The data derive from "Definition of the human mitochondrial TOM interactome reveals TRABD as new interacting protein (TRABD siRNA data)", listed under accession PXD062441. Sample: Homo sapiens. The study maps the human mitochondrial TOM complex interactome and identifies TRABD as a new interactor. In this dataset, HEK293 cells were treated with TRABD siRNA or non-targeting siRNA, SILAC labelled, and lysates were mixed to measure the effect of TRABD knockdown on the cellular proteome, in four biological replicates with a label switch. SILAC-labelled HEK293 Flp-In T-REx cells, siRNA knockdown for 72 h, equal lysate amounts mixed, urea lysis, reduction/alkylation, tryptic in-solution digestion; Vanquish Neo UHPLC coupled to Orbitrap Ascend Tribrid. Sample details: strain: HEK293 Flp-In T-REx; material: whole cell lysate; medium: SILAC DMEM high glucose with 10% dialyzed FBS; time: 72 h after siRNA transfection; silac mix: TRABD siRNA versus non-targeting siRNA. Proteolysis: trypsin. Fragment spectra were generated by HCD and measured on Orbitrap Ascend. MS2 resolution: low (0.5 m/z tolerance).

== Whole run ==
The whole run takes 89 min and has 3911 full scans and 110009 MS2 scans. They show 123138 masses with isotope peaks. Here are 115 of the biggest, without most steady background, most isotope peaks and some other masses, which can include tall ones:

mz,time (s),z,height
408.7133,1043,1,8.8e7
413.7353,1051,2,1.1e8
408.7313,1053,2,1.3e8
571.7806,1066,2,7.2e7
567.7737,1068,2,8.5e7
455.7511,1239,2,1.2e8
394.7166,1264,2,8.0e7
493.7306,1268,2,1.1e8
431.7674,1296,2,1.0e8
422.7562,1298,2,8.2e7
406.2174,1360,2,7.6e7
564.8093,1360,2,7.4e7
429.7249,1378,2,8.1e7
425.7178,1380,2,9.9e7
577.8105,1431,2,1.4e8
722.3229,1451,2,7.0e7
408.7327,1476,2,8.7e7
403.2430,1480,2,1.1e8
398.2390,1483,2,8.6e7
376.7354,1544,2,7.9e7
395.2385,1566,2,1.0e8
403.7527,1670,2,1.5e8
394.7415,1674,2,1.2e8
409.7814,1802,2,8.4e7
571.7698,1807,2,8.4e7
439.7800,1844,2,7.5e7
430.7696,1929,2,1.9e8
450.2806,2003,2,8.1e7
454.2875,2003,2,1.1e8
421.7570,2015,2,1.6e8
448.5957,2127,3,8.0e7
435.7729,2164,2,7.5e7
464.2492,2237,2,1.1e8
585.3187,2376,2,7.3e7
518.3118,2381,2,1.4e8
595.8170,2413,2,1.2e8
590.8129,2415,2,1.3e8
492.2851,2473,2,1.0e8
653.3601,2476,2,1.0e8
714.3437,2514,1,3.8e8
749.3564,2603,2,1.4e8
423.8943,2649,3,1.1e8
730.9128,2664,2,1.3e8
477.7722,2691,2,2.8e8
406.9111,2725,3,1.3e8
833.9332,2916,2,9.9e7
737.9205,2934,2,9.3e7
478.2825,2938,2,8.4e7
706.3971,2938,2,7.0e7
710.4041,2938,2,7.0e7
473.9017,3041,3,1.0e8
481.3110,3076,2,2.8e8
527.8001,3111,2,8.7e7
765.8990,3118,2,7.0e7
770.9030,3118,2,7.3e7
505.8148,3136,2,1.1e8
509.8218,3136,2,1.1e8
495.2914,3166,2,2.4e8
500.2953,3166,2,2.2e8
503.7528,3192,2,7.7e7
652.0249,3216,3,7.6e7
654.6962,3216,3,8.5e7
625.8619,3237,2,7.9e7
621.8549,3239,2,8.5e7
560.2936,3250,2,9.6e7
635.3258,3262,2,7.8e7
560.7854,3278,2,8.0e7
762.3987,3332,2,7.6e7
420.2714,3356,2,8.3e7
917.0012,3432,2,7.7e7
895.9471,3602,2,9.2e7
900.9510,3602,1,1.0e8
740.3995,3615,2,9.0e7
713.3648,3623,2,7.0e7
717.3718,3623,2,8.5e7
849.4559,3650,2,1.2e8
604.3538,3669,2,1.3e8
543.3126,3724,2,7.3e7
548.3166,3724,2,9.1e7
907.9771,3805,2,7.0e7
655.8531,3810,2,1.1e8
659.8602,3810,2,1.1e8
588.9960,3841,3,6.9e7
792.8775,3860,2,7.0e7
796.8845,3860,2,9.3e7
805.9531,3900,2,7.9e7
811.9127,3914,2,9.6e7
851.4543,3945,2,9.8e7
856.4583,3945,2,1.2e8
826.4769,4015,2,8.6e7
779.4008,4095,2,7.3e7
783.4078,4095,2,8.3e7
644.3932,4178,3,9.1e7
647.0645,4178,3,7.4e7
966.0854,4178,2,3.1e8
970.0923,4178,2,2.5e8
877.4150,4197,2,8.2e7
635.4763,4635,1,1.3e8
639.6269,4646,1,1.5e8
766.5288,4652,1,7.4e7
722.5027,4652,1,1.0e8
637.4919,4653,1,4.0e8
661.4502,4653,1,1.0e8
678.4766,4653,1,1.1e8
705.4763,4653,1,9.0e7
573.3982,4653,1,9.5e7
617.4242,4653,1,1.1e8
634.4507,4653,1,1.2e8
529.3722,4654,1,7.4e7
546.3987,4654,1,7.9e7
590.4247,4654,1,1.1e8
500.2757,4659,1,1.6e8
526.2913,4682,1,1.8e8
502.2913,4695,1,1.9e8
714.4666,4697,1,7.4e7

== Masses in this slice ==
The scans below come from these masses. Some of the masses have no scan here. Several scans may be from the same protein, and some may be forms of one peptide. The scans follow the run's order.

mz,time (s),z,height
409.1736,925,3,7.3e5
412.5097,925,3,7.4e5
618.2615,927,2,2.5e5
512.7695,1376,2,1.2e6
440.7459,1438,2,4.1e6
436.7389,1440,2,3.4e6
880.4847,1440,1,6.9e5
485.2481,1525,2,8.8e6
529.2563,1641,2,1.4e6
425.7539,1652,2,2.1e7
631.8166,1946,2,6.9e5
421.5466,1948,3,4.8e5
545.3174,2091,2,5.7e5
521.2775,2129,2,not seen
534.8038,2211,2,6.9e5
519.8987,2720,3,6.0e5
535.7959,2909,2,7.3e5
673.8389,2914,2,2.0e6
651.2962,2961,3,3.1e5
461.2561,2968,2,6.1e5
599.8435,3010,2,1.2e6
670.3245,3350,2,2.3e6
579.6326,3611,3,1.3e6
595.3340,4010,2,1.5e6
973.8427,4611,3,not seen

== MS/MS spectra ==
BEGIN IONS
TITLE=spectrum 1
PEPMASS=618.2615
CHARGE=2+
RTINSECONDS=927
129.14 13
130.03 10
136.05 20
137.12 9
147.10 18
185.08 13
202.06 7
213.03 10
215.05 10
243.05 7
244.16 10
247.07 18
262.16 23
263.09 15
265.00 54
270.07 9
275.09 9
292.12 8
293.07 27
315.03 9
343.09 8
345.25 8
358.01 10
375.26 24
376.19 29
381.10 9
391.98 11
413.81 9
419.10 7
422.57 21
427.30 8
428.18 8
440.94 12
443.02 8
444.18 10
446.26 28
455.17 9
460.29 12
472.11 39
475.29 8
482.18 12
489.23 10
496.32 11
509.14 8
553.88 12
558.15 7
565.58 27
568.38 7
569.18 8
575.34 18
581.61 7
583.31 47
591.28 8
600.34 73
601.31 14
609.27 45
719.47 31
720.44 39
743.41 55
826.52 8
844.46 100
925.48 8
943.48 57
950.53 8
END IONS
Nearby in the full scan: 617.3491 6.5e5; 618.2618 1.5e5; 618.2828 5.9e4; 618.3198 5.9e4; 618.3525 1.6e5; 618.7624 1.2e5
Rank 1: EYVTC[+57.0215]HTC[+57.0215]R[+10.0083] - near certain
Labelled peaks:
ion	m/z
y1	185.08
y2	345.25
y3	446.26
y4	583.31
y4++	292.12
y5	743.41
y6	844.46
y7	943.48
y7++	472.11
y8++	553.88
b2	293.07
b3	391.98
y6-H2O	826.52
y7-H2O	925.48
b2-H2O	275.09
b4-H2O	475.29
a2	265.00
parent-H2O++	609.27
Y immonium	136.05

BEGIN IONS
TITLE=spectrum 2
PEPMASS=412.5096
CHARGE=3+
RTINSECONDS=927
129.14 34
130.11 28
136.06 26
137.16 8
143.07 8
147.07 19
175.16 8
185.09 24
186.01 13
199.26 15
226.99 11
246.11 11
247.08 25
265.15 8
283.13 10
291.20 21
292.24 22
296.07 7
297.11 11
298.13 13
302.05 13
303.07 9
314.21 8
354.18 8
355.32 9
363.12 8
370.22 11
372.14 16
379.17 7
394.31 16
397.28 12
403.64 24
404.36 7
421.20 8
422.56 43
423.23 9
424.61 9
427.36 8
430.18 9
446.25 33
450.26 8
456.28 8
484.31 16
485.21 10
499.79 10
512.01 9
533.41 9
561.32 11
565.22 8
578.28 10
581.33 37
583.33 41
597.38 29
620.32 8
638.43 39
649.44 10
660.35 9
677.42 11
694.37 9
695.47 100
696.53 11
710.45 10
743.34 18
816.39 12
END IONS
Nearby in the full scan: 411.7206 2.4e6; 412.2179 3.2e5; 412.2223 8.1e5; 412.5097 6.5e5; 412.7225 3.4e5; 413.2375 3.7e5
The same neutral mass as scan 1, in a different charge state and at about the same time. Recurring here: scan 1's y1, y3, y4, y4++ and y5.
Rank 1: EYVTC[+57.0215]HTC[+57.0215]R[+10.0083] - near certain
Labelled peaks:
ion	m/z
y1	185.09
y3	446.25
y4	583.33
y4++	292.24
y5	743.34
y5++	372.14
y6++	422.56
b4++	247.08
a2	265.15
Y immonium	136.06

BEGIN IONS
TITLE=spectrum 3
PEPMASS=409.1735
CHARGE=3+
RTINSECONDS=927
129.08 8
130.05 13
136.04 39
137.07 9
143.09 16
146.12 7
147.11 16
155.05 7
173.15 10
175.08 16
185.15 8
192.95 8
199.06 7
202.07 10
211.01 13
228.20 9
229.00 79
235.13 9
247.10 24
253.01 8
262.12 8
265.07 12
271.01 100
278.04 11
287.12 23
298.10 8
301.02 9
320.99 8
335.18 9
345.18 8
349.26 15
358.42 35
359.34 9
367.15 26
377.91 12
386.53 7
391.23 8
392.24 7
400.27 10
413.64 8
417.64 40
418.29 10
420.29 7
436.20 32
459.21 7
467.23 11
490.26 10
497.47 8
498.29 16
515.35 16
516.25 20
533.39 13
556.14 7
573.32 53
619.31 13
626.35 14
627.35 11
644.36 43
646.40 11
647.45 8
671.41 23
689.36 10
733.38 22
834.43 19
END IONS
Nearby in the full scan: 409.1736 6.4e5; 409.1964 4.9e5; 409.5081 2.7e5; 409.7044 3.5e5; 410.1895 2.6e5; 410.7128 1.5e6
Compared with scan 2, this peptide measures about 10.01 Da lighter. Recurring here: scan 2's b4++. Shifted by that mass, divided by the ion's charge: that scan's y1 to 175.08, y3 to 436.20, y4 to 573.32, y4++ to 287.12, y5 to 733.38.
Rank 1: EYVTC[+57.0215]HTC[+57.0215]R - near certain
Labelled peaks:
ion	m/z
y1	175.08
y2	335.18
y3	436.20
y4	573.32
y4++	287.12
y5	733.38
y5++	367.15
y6	834.43
y6++	417.64
y7++	467.23
b3	392.24
b4++	247.10
y5-H2O++	358.42
Y immonium	136.04

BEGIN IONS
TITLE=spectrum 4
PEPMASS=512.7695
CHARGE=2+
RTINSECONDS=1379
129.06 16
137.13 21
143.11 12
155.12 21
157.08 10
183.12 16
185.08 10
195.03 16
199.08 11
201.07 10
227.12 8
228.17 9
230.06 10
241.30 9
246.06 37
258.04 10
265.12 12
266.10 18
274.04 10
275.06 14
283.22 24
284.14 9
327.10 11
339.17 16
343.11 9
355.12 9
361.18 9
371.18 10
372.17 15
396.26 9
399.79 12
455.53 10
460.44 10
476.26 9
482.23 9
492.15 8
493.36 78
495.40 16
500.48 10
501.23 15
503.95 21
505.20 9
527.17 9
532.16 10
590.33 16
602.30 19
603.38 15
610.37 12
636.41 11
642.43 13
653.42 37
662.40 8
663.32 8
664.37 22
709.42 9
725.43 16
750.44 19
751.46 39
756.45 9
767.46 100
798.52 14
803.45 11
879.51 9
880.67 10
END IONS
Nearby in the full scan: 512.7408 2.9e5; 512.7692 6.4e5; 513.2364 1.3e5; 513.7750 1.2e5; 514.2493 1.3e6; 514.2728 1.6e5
Rank 1: SGINC[+57.0215]PIQK[+8.0142] - near certain
Labelled peaks:
ion	m/z
y1	155.12
y2	283.22
y3	396.26
y4	493.36
y5	653.42
y6	767.46
b3	258.04
b4	372.17
b5	532.16
y1-H2O	137.13
y6-NH3	750.44
parent-H2O++	503.95

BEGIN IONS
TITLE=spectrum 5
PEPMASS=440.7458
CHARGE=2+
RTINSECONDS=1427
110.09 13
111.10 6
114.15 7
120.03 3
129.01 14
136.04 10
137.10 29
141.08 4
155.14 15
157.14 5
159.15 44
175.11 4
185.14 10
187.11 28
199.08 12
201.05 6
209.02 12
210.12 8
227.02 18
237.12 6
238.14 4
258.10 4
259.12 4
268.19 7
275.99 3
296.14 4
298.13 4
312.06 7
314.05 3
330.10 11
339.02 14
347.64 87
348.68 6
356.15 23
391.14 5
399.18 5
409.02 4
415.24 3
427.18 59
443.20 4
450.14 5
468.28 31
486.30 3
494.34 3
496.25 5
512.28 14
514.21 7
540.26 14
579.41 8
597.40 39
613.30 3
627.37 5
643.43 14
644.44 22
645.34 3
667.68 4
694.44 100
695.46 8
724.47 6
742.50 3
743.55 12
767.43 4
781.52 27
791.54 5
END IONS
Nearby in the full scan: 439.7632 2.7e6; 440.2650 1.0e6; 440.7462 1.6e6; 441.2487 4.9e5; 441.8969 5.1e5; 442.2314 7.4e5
Rank 1: VSPEEAIK[+8.0142] - near certain
Labelled peaks:
ion	m/z
y1	155.14
y2	268.19
y4	468.28
y5	597.40
y6	694.44
y6++	347.64
y7	781.52
b2	187.11
b6	613.30
y1-H2O	137.10
y5-H2O	579.41
a2	159.15
y6 isotope	695.46

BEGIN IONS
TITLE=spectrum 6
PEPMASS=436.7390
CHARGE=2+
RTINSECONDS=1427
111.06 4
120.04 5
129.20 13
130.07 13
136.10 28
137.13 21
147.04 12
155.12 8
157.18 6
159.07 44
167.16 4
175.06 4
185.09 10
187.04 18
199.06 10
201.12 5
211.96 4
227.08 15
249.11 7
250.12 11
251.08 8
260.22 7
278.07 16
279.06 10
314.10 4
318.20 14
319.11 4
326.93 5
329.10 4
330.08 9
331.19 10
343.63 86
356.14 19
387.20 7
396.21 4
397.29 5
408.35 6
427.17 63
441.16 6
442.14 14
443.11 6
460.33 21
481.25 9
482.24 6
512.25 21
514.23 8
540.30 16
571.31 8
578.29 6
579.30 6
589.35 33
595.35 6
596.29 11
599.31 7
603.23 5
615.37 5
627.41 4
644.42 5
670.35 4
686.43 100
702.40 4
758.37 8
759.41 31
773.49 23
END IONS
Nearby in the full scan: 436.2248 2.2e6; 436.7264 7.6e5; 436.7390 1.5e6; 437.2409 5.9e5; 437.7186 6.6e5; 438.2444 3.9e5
Compared with scan 5, the neutral mass is about 8.01 Da lighter. Shared peaks include scan 5's b2. Moved by the same mass: that scan's y1 to 147.04, y2 to 260.22, y4 to 460.33, y5 to 589.35, y6 to 686.43.
Rank 1: VSPEEAIK - near certain
Labelled peaks:
ion	m/z
y1	147.04
y2	260.22
y3	331.19
y4	460.33
y5	589.35
y6	686.43
y6++	343.63
y7	773.49
y7++	387.20
b2	187.04
y1-H2O	129.20
y5-H2O	571.31
b6-H2O	595.35
a2	159.07

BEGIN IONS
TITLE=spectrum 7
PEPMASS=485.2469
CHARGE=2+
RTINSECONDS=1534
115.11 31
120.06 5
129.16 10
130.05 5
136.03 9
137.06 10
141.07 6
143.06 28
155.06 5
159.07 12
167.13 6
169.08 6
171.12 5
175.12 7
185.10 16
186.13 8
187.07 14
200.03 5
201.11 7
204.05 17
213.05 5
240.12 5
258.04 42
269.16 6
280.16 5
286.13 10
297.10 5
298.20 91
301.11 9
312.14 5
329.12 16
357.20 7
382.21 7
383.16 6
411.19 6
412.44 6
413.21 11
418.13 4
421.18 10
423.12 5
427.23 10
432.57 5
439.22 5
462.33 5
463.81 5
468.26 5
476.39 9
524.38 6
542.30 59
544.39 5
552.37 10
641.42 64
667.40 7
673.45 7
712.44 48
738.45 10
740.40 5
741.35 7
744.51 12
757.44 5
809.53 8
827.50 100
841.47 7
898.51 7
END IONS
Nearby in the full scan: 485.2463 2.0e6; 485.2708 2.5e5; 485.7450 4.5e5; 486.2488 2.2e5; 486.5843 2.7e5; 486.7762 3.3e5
Rank 1: AADAVEDLR[+10.0083] - near certain
Labelled peaks:
ion	m/z
y1	185.10
y2	298.20
y3	413.21
y4	542.30
y5	641.42
y6	712.44
y7	827.50
y8	898.51
b2	143.06
b3	258.04
b4	329.12
y1-H2O	167.13
y2-H2O	280.16
b3-H2O	240.12
a2	115.11
a4	301.11
parent-H2O++	476.39

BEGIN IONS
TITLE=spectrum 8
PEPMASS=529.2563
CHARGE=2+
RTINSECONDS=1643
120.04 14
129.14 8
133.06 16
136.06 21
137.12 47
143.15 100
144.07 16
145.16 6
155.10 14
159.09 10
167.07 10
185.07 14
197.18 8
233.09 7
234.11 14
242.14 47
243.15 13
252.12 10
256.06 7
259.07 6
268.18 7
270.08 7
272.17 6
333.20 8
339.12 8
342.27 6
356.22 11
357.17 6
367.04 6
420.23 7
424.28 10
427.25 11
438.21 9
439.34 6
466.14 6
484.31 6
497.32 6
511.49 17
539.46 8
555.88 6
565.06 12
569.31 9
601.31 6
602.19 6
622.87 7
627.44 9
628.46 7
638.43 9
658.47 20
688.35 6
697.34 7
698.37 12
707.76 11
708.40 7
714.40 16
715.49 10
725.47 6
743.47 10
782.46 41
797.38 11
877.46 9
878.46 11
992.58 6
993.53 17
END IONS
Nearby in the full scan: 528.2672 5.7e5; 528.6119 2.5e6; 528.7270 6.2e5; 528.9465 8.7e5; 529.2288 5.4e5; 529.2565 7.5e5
Rank 1: DC[+57.0215]GSVDGVIK[+8.0142] - very likely
Labelled peaks:
ion	m/z
y1	155.10
y2	268.18
y4	424.28
y5	539.46
y5++	270.08
y6	638.43
y7	725.47
y8	782.46
b3	333.20
b4	420.23
y1-H2O	137.12
y7-NH3	708.40

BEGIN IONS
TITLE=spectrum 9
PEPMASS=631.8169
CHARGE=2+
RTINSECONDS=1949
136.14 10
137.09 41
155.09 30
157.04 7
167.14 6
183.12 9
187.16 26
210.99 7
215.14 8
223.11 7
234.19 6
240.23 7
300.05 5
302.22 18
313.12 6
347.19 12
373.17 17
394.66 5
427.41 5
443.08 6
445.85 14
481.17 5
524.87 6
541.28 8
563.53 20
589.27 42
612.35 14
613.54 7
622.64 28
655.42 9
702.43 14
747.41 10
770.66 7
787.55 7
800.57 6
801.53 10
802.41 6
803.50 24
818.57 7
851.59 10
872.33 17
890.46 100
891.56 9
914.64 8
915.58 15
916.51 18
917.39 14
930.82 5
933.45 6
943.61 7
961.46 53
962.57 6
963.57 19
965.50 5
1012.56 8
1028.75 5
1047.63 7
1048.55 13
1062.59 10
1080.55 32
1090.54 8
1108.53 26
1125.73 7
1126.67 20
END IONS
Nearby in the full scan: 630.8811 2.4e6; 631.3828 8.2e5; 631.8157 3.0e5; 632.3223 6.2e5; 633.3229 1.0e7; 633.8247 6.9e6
Rank 1: R[+10.0083]PGYGAYDAFK[+8.0142] - near certain
Labelled peaks:
ion	m/z
y1	155.09
y2	302.22
y3	373.17
b5	541.28
b6	612.35
b8	890.46
b8++	445.85
b9	961.46
b10	1108.53
y1-H2O	137.09
b8-H2O	872.33
b10-H2O	1090.54
a7	747.41
a9	933.45
a10	1080.55
parent-H2O++	622.64
Y immonium	136.14
b6 isotope	613.54
b8 isotope	891.56
b9 isotope	962.57

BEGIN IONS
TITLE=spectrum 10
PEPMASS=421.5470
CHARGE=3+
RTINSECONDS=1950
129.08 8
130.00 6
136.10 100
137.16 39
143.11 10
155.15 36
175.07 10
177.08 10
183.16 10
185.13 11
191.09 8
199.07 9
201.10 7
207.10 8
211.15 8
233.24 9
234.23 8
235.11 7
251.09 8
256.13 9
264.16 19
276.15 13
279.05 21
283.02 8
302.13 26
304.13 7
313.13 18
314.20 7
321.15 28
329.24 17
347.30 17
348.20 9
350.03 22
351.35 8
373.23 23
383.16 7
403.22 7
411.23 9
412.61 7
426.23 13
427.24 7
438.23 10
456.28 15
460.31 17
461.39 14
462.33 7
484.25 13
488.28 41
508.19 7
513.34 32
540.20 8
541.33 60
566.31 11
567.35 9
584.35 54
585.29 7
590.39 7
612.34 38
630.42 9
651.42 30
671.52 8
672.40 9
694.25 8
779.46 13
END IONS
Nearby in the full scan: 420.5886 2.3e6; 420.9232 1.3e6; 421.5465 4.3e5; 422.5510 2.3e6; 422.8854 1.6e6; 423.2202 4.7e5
The same neutral mass as scan 9, in a different charge state and at about the same time. The peaks in common include that scan's b5, b6, y1, y2 and y3.
Rank 1: R[+10.0083]PGYGAYDAFK[+8.0142] - near certain
Labelled peaks:
ion	m/z
y1	155.15
y2	302.13
y3	373.23
y4	488.28
y5	651.42
y7	779.46
b2	264.16
b3	321.15
b4	484.25
b5	541.33
b6	612.34
b3-NH3	304.13
a4	456.28
Y immonium	136.10

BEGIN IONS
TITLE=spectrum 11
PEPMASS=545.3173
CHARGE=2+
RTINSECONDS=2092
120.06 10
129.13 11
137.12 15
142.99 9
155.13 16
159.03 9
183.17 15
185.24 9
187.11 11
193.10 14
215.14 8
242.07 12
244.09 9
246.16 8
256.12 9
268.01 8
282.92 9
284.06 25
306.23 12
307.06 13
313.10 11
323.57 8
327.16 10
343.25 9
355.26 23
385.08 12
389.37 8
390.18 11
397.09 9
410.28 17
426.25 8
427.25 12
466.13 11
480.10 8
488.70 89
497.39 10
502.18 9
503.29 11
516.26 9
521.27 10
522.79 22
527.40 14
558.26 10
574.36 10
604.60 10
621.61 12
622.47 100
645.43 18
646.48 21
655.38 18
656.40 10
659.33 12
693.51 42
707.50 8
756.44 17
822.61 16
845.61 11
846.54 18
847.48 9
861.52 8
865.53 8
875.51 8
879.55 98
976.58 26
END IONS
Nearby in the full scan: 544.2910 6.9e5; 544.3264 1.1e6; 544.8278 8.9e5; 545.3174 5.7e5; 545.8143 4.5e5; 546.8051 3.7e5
Rank 1: LPGEAPVIQR[+10.0083] - near certain
Labelled peaks:
ion	m/z
y1	185.24
y3	426.25
y5	622.47
y6	693.51
y7	822.61
y8	879.55
y9	976.58
y9++	488.70
y8-H2O	861.52
b7-H2O	646.48
a2	183.17

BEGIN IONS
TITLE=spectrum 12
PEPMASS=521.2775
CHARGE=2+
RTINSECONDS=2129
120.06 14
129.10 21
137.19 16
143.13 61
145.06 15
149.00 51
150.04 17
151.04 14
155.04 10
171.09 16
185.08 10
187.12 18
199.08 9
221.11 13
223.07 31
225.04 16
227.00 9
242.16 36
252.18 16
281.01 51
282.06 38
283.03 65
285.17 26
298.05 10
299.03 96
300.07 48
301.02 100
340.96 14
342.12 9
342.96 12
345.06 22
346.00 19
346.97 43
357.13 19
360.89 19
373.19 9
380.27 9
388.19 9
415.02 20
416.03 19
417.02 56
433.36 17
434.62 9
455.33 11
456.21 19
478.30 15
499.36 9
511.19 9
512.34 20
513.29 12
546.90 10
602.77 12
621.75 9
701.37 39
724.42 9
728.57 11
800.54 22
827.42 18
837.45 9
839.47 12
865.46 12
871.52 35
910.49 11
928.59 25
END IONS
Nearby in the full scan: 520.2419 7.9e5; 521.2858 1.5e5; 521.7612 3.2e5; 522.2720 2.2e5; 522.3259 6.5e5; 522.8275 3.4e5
Rank 1: GLAVNMVDSK[+8.0142] - near certain
Labelled peaks:
ion	m/z
y1	155.04
y3	357.13
y4	456.21
y6	701.37
y8	871.52
b2	171.09
b5	455.33
y1-H2O	137.19
a2	143.13
y2 or b3	242.16
y7 or b8	800.54
parent-H2O++	512.34

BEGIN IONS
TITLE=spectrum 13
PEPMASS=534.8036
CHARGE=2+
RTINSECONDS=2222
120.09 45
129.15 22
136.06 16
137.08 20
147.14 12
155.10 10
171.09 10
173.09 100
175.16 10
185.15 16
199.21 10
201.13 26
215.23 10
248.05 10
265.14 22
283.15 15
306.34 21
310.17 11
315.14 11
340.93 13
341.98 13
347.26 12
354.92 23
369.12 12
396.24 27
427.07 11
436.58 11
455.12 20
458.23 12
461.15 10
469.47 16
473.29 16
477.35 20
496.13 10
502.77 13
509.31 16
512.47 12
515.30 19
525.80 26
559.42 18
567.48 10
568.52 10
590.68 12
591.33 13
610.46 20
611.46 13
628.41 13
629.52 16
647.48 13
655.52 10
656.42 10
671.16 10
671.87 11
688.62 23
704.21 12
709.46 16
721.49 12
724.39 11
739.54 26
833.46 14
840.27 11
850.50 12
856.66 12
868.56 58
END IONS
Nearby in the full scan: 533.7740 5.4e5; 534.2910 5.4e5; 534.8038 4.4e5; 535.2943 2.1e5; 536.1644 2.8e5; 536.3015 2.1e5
Rank 1: SLEETIIQK[+8.0142] - near certain
Labelled peaks:
ion	m/z
y1	155.10
y2	283.15
y3	396.24
y4	509.31
y5	610.46
y6	739.54
y7	868.56
b2	201.13
y1-H2O	137.08
y2-H2O	265.14
a2	173.09
parent-H2O++	525.80

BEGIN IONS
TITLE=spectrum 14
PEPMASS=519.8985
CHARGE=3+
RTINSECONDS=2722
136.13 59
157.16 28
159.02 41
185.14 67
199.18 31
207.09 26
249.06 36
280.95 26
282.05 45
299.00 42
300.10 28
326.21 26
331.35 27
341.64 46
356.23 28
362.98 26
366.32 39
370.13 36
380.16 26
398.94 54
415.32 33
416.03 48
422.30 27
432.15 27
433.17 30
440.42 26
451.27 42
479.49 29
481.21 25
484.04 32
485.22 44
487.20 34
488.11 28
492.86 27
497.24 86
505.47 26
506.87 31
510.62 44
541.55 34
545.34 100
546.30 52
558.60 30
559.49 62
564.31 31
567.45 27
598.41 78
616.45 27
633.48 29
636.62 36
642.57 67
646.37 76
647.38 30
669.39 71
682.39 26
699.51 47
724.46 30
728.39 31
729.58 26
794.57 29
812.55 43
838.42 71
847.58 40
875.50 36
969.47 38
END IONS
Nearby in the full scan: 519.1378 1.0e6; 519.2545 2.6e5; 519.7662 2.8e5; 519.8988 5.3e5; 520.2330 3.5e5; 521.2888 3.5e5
Rank 1: LC[+57.0215]SDLMNC[+57.0215]LHER[+10.0083] - near certain
Labelled peaks:
ion	m/z
y1	185.14
y3	451.27
y4	564.31
y5	724.46
y5++	362.98
y6	838.42
y7	969.47
y7++	485.22

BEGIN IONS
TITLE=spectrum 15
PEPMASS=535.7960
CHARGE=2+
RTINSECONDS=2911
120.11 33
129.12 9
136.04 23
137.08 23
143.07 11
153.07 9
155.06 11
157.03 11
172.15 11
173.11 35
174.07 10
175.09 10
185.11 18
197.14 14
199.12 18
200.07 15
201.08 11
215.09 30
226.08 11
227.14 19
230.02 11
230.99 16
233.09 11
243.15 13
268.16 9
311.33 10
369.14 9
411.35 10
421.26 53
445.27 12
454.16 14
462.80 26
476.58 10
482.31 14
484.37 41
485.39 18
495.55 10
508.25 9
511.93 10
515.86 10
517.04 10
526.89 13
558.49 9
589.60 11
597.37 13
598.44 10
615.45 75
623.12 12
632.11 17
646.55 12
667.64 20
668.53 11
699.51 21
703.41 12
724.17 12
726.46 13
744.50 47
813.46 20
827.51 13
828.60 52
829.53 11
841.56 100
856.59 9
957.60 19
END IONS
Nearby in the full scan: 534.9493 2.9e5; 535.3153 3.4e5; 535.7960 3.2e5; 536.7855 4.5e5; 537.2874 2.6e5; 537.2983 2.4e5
Rank 1: GATPEGIFLR[+10.0083] - near certain
Labelled peaks:
ion	m/z
y1	185.11
y3	445.27
y4	558.49
y5	615.45
y6	744.50
y7	841.56
y7++	421.26
b2	129.12
b3	230.02
y6-H2O	726.46
parent-H2O++	526.89
F immonium	120.11

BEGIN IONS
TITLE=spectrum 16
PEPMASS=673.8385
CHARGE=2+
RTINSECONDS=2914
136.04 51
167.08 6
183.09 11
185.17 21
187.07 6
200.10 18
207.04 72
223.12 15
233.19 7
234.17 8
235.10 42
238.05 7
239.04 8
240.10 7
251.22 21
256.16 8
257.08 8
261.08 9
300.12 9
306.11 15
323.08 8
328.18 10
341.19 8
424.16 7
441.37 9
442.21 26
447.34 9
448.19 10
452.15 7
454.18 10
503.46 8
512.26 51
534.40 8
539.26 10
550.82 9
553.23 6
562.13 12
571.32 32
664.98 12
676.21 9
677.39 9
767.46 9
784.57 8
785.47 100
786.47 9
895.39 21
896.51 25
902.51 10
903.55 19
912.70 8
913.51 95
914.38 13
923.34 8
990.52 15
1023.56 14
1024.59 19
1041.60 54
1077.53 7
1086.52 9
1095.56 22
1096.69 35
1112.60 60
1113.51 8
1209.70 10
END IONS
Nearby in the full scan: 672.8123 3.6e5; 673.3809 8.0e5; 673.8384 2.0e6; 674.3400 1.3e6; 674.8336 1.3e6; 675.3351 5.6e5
Rank 1: AYAQQLTEWAR[+10.0083] - near certain
Labelled peaks:
ion	m/z
y1	185.17
y2	256.16
y3	442.21
y4	571.32
y6	785.47
y7	913.51
y8	1041.60
y9	1112.60
b2	235.10
b3	306.11
y1-H2O	167.08
y2-H2O	238.05
y3-H2O	424.16
y4-H2O	553.23
y6-H2O	767.46
y7-NH3	896.51
y8-H2O	1023.56
y8-H2O++	512.26
y9-NH3	1095.56
a2	207.04
a5	534.40
parent-H2O++	664.98
Y immonium	136.04
y6 isotope	786.47
y7 isotope	914.38
y9 isotope	1113.51

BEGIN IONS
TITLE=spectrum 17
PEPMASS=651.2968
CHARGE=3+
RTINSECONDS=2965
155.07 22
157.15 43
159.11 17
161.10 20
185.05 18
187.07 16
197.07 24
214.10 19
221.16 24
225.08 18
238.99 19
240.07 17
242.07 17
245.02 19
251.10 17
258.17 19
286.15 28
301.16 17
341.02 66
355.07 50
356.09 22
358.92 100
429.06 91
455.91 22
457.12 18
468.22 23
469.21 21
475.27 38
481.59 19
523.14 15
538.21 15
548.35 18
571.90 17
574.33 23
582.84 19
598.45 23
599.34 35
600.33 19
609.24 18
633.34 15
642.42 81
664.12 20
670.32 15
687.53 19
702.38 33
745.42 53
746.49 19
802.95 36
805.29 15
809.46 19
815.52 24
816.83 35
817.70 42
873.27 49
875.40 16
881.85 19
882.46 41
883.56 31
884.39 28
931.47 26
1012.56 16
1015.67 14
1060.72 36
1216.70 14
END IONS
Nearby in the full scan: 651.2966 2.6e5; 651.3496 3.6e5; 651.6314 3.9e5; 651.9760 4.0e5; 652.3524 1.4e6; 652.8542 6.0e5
Rank 1: ALYDYEGQEHDELSFK[+8.0142] - near certain
Labelled peaks:
ion	m/z
y1	155.07
y8	1012.56
y10++	599.34
y11++	664.12
y12++	745.42
y13++	802.95
b2	185.05
b14-H2O++	816.83
a2	157.15

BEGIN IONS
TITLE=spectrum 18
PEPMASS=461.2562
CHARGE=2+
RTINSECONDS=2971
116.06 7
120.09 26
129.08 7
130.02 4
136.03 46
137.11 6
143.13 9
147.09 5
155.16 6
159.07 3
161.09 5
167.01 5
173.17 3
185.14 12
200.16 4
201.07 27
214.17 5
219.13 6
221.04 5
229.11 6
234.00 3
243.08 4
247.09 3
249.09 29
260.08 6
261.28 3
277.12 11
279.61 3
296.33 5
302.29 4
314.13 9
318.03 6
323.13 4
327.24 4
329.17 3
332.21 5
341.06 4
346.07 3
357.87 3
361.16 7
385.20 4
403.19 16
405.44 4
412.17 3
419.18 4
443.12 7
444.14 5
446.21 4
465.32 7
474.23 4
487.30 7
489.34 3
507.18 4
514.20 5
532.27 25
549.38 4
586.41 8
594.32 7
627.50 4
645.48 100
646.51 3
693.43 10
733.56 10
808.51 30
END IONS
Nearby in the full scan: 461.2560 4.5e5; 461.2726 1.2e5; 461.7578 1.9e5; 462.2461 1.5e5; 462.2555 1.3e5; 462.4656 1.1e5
Rank 1: LYLEAFR[+10.0083] - near certain
Labelled peaks:
ion	m/z
y1	185.14
y2	332.21
y3	403.19
y4	532.27
y5	645.48
y6	808.51
b2	277.12
y3-H2O	385.20
a2	249.09
y2-H2O or y5-H2O++	314.13
F immonium	120.09
Y immonium	136.03
y5 isotope	646.51

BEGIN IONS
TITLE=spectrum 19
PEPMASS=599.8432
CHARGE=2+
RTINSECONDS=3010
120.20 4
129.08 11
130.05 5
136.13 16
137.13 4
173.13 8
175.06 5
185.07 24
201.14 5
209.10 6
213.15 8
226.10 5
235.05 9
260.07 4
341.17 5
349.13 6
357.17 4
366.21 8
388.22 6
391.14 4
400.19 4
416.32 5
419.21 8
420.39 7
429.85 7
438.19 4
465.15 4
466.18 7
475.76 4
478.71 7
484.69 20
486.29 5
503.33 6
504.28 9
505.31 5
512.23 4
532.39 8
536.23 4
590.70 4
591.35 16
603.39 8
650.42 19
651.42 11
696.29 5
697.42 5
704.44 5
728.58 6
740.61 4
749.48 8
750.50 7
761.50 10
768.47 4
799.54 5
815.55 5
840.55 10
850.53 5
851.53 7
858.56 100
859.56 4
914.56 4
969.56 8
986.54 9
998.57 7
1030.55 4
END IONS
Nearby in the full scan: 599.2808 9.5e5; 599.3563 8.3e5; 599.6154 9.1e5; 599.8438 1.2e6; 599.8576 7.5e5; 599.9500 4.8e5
Rank 1: VLQPGTALFSR[+10.0083] - near certain
Labelled peaks:
ion	m/z
y1	185.07
y3	419.21
y4	532.39
y5	603.39
y6	704.44
y7	761.50
y8	858.56
y8++	429.85
y9	986.54
b2	213.15
b3	341.17
y8-H2O	840.55
y9-NH3	969.56
b7-NH3	650.42
F immonium	120.20
y8 isotope	859.56

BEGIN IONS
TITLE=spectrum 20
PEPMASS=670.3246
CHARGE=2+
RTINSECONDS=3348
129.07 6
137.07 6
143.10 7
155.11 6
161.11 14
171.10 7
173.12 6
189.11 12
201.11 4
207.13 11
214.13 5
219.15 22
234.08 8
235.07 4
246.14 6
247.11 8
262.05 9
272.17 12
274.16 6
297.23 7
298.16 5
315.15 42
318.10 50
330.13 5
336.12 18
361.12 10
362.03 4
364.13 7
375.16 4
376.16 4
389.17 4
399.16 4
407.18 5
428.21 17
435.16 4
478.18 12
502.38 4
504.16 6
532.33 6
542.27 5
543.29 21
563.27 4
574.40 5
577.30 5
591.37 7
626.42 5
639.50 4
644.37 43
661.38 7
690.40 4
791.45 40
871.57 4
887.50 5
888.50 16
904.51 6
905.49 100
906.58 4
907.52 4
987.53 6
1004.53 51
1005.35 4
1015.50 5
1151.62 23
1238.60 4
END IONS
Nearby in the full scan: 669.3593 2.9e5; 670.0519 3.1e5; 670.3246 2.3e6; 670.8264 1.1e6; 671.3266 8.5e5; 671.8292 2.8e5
Rank 1: TSFVNFTDIC[+57.0215]K[+8.0142] - near certain
Labelled peaks:
ion	m/z
y1	155.11
y2	315.15
y3	428.21
y4	543.29
y5	644.37
y6	791.45
y7	905.49
y8	1004.53
y9	1151.62
y10	1238.60
b2	189.11
b3	336.12
b4	435.16
y1-H2O	137.07
y2-H2O	297.23
y5-H2O	626.42
y7-H2O	887.50
y7-NH3	888.50
y8-NH3	987.53
b2-H2O	171.10
b3-H2O	318.10
b5-NH3	532.33
a2	161.11
a4	407.18
parent-H2O++	661.38
y7 isotope	906.58
y8 isotope	1005.35

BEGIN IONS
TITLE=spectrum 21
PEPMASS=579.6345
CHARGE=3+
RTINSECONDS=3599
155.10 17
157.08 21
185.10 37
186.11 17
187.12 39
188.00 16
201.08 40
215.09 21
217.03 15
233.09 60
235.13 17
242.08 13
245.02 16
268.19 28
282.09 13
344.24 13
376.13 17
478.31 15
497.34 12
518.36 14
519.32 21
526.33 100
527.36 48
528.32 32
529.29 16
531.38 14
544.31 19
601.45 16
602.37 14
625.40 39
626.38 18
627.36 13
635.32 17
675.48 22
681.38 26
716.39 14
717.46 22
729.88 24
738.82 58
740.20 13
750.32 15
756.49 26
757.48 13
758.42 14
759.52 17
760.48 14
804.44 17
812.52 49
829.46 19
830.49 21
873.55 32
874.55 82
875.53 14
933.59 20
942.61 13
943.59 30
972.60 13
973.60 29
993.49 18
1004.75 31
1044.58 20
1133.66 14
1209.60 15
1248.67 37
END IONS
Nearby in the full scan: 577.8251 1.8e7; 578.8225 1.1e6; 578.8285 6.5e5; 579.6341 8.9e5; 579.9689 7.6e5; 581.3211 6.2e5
Rank 1: IFDIDEAEEGVK[+8.0142]DLK[+8.0142] - near certain
Labelled peaks:
ion	m/z
y1	155.10
y2	268.19
y4	519.32
y6	675.48
y9	1004.75
y10	1133.66
y11	1248.67
y12++	681.38
y13++	738.82
y14++	812.52
b3	376.13
a2	233.09
b7 or y7	804.44
y8 or b8	933.59

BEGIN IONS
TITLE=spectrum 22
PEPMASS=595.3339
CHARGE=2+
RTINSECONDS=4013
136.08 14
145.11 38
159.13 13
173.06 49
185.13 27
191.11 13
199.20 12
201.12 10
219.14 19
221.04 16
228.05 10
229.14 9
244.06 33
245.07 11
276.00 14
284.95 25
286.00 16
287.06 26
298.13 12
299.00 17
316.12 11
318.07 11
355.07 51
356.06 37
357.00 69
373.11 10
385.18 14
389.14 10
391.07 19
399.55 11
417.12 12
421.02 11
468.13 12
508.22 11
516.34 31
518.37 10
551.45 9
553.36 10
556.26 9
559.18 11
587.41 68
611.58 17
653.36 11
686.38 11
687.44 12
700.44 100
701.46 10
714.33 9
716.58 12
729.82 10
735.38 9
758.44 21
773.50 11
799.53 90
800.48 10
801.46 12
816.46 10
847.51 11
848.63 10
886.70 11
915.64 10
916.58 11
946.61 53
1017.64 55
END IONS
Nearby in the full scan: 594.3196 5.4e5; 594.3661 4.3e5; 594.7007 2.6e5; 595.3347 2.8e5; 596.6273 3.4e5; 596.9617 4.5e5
Rank 1: TAAFVLAMLSR[+10.0083] - near certain
Labelled peaks:
ion	m/z
y1	185.13
y3	385.18
y4	516.34
y5	587.41
y6	700.44
y7	799.53
y8	946.61
y9	1017.64
b2	173.06
b3	244.06
a2	145.11
y6 isotope	701.46
y7 isotope	800.48

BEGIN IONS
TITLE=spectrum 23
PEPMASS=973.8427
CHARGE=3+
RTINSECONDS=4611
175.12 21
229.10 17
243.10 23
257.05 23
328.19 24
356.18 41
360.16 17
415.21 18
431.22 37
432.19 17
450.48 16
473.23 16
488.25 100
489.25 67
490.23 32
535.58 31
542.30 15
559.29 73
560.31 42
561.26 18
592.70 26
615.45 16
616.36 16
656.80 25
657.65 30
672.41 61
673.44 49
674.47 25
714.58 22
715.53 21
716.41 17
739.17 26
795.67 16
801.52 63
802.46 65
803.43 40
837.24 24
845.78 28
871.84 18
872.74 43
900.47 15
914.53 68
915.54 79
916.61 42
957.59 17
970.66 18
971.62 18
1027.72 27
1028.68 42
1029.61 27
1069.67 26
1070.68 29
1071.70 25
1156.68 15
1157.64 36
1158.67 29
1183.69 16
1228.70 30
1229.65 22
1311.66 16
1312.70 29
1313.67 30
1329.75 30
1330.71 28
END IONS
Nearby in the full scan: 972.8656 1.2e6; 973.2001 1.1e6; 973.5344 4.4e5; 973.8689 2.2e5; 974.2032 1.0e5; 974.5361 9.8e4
Rank 1: no confident match

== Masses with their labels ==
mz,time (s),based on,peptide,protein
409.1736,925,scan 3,EYVTC[+57.0215]HTC[+57.0215]R,EIF2S2
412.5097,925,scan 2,EYVTC[+57.0215]HTC[+57.0215]R[+10.0083],EIF2S2
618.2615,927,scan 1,EYVTC[+57.0215]HTC[+57.0215]R[+10.0083],EIF2S2
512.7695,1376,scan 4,SGINC[+57.0215]PIQK[+8.0142],NPC2
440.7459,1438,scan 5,VSPEEAIK[+8.0142],EIF2S1
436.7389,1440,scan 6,VSPEEAIK,EIF2S1
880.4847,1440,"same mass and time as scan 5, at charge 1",VSPEEAIK[+8.0142],EIF2S1
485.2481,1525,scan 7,AADAVEDLR[+10.0083],PACSIN2
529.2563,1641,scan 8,DC[+57.0215]GSVDGVIK[+8.0142],NPC2
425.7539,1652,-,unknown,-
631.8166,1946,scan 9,R[+10.0083]PGYGAYDAFK[+8.0142],EIF2S1
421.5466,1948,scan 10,R[+10.0083]PGYGAYDAFK[+8.0142],EIF2S1
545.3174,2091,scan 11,LPGEAPVIQR[+10.0083],GBF1
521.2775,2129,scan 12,GLAVNMVDSK[+8.0142],DDX19A (or a close relative)
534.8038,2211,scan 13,SLEETIIQK[+8.0142],GBF1
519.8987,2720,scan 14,LC[+57.0215]SDLMNC[+57.0215]LHER[+10.0083],PACSIN2
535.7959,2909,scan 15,GATPEGIFLR[+10.0083],GBF1
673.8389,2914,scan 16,AYAQQLTEWAR[+10.0083],PACSIN2
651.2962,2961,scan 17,ALYDYEGQEHDELSFK[+8.0142],PACSIN2
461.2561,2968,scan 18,LYLEAFR[+10.0083],GBF1
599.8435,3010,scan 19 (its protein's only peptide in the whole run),VLQPGTALFSR[+10.0083],RABIF (rests on one peptide)
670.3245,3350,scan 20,TSFVNFTDIC[+57.0215]K[+8.0142],EIF2S2
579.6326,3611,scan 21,IFDIDEAEEGVK[+8.0142]DLK[+8.0142],EIF2S2
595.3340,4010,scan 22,TAAFVLAMLSR[+10.0083],DDX19A (or a close relative)
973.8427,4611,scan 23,unknown,-

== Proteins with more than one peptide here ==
- Scans 1, 2, 3, 20 and 21: 3 peptides of Eukaryotic translation initiation factor 2 subunit 2 (EIF2S2, P20042). These scans cover residues 88-102, 217-227 and 277-285 of its 333 residues.
- Scans 4 and 8: 2 peptides of NPC intracellular cholesterol transporter 2 (NPC2, P61916). These scans cover residues 26-35 and 95-103 of its 151 residues.
- Scans 5, 6, 9 and 10: 2 peptides of Eukaryotic translation initiation factor 2 subunit 1 (EIF2S1, P05198). These scans cover residues 90-97 and 144-154 of its 315 residues.
- Scans 7, 14, 16 and 17: 4 peptides of Protein kinase C and casein kinase substrate in neurons protein 2 (PACSIN2, Q9UNF0). These scans cover residues 37-48, 54-64, 276-284 and 433-448 of its 486 residues.
- Scans 11, 13, 15 and 18: 4 peptides of Golgi-specific brefeldin A-resistance guanine nucleotide exchange factor 1 (GBF1, Q92538). These scans cover residues 785-801, 908-917 and 946-954 of its 1860 residues.
- Scans 12 and 22: 2 peptides of ATP-dependent RNA helicase DDX19A (DDX19A, Q9NUU7). These scans cover residues 144-154 and 436-445 of its 478 residues. Each could also come from a close relative.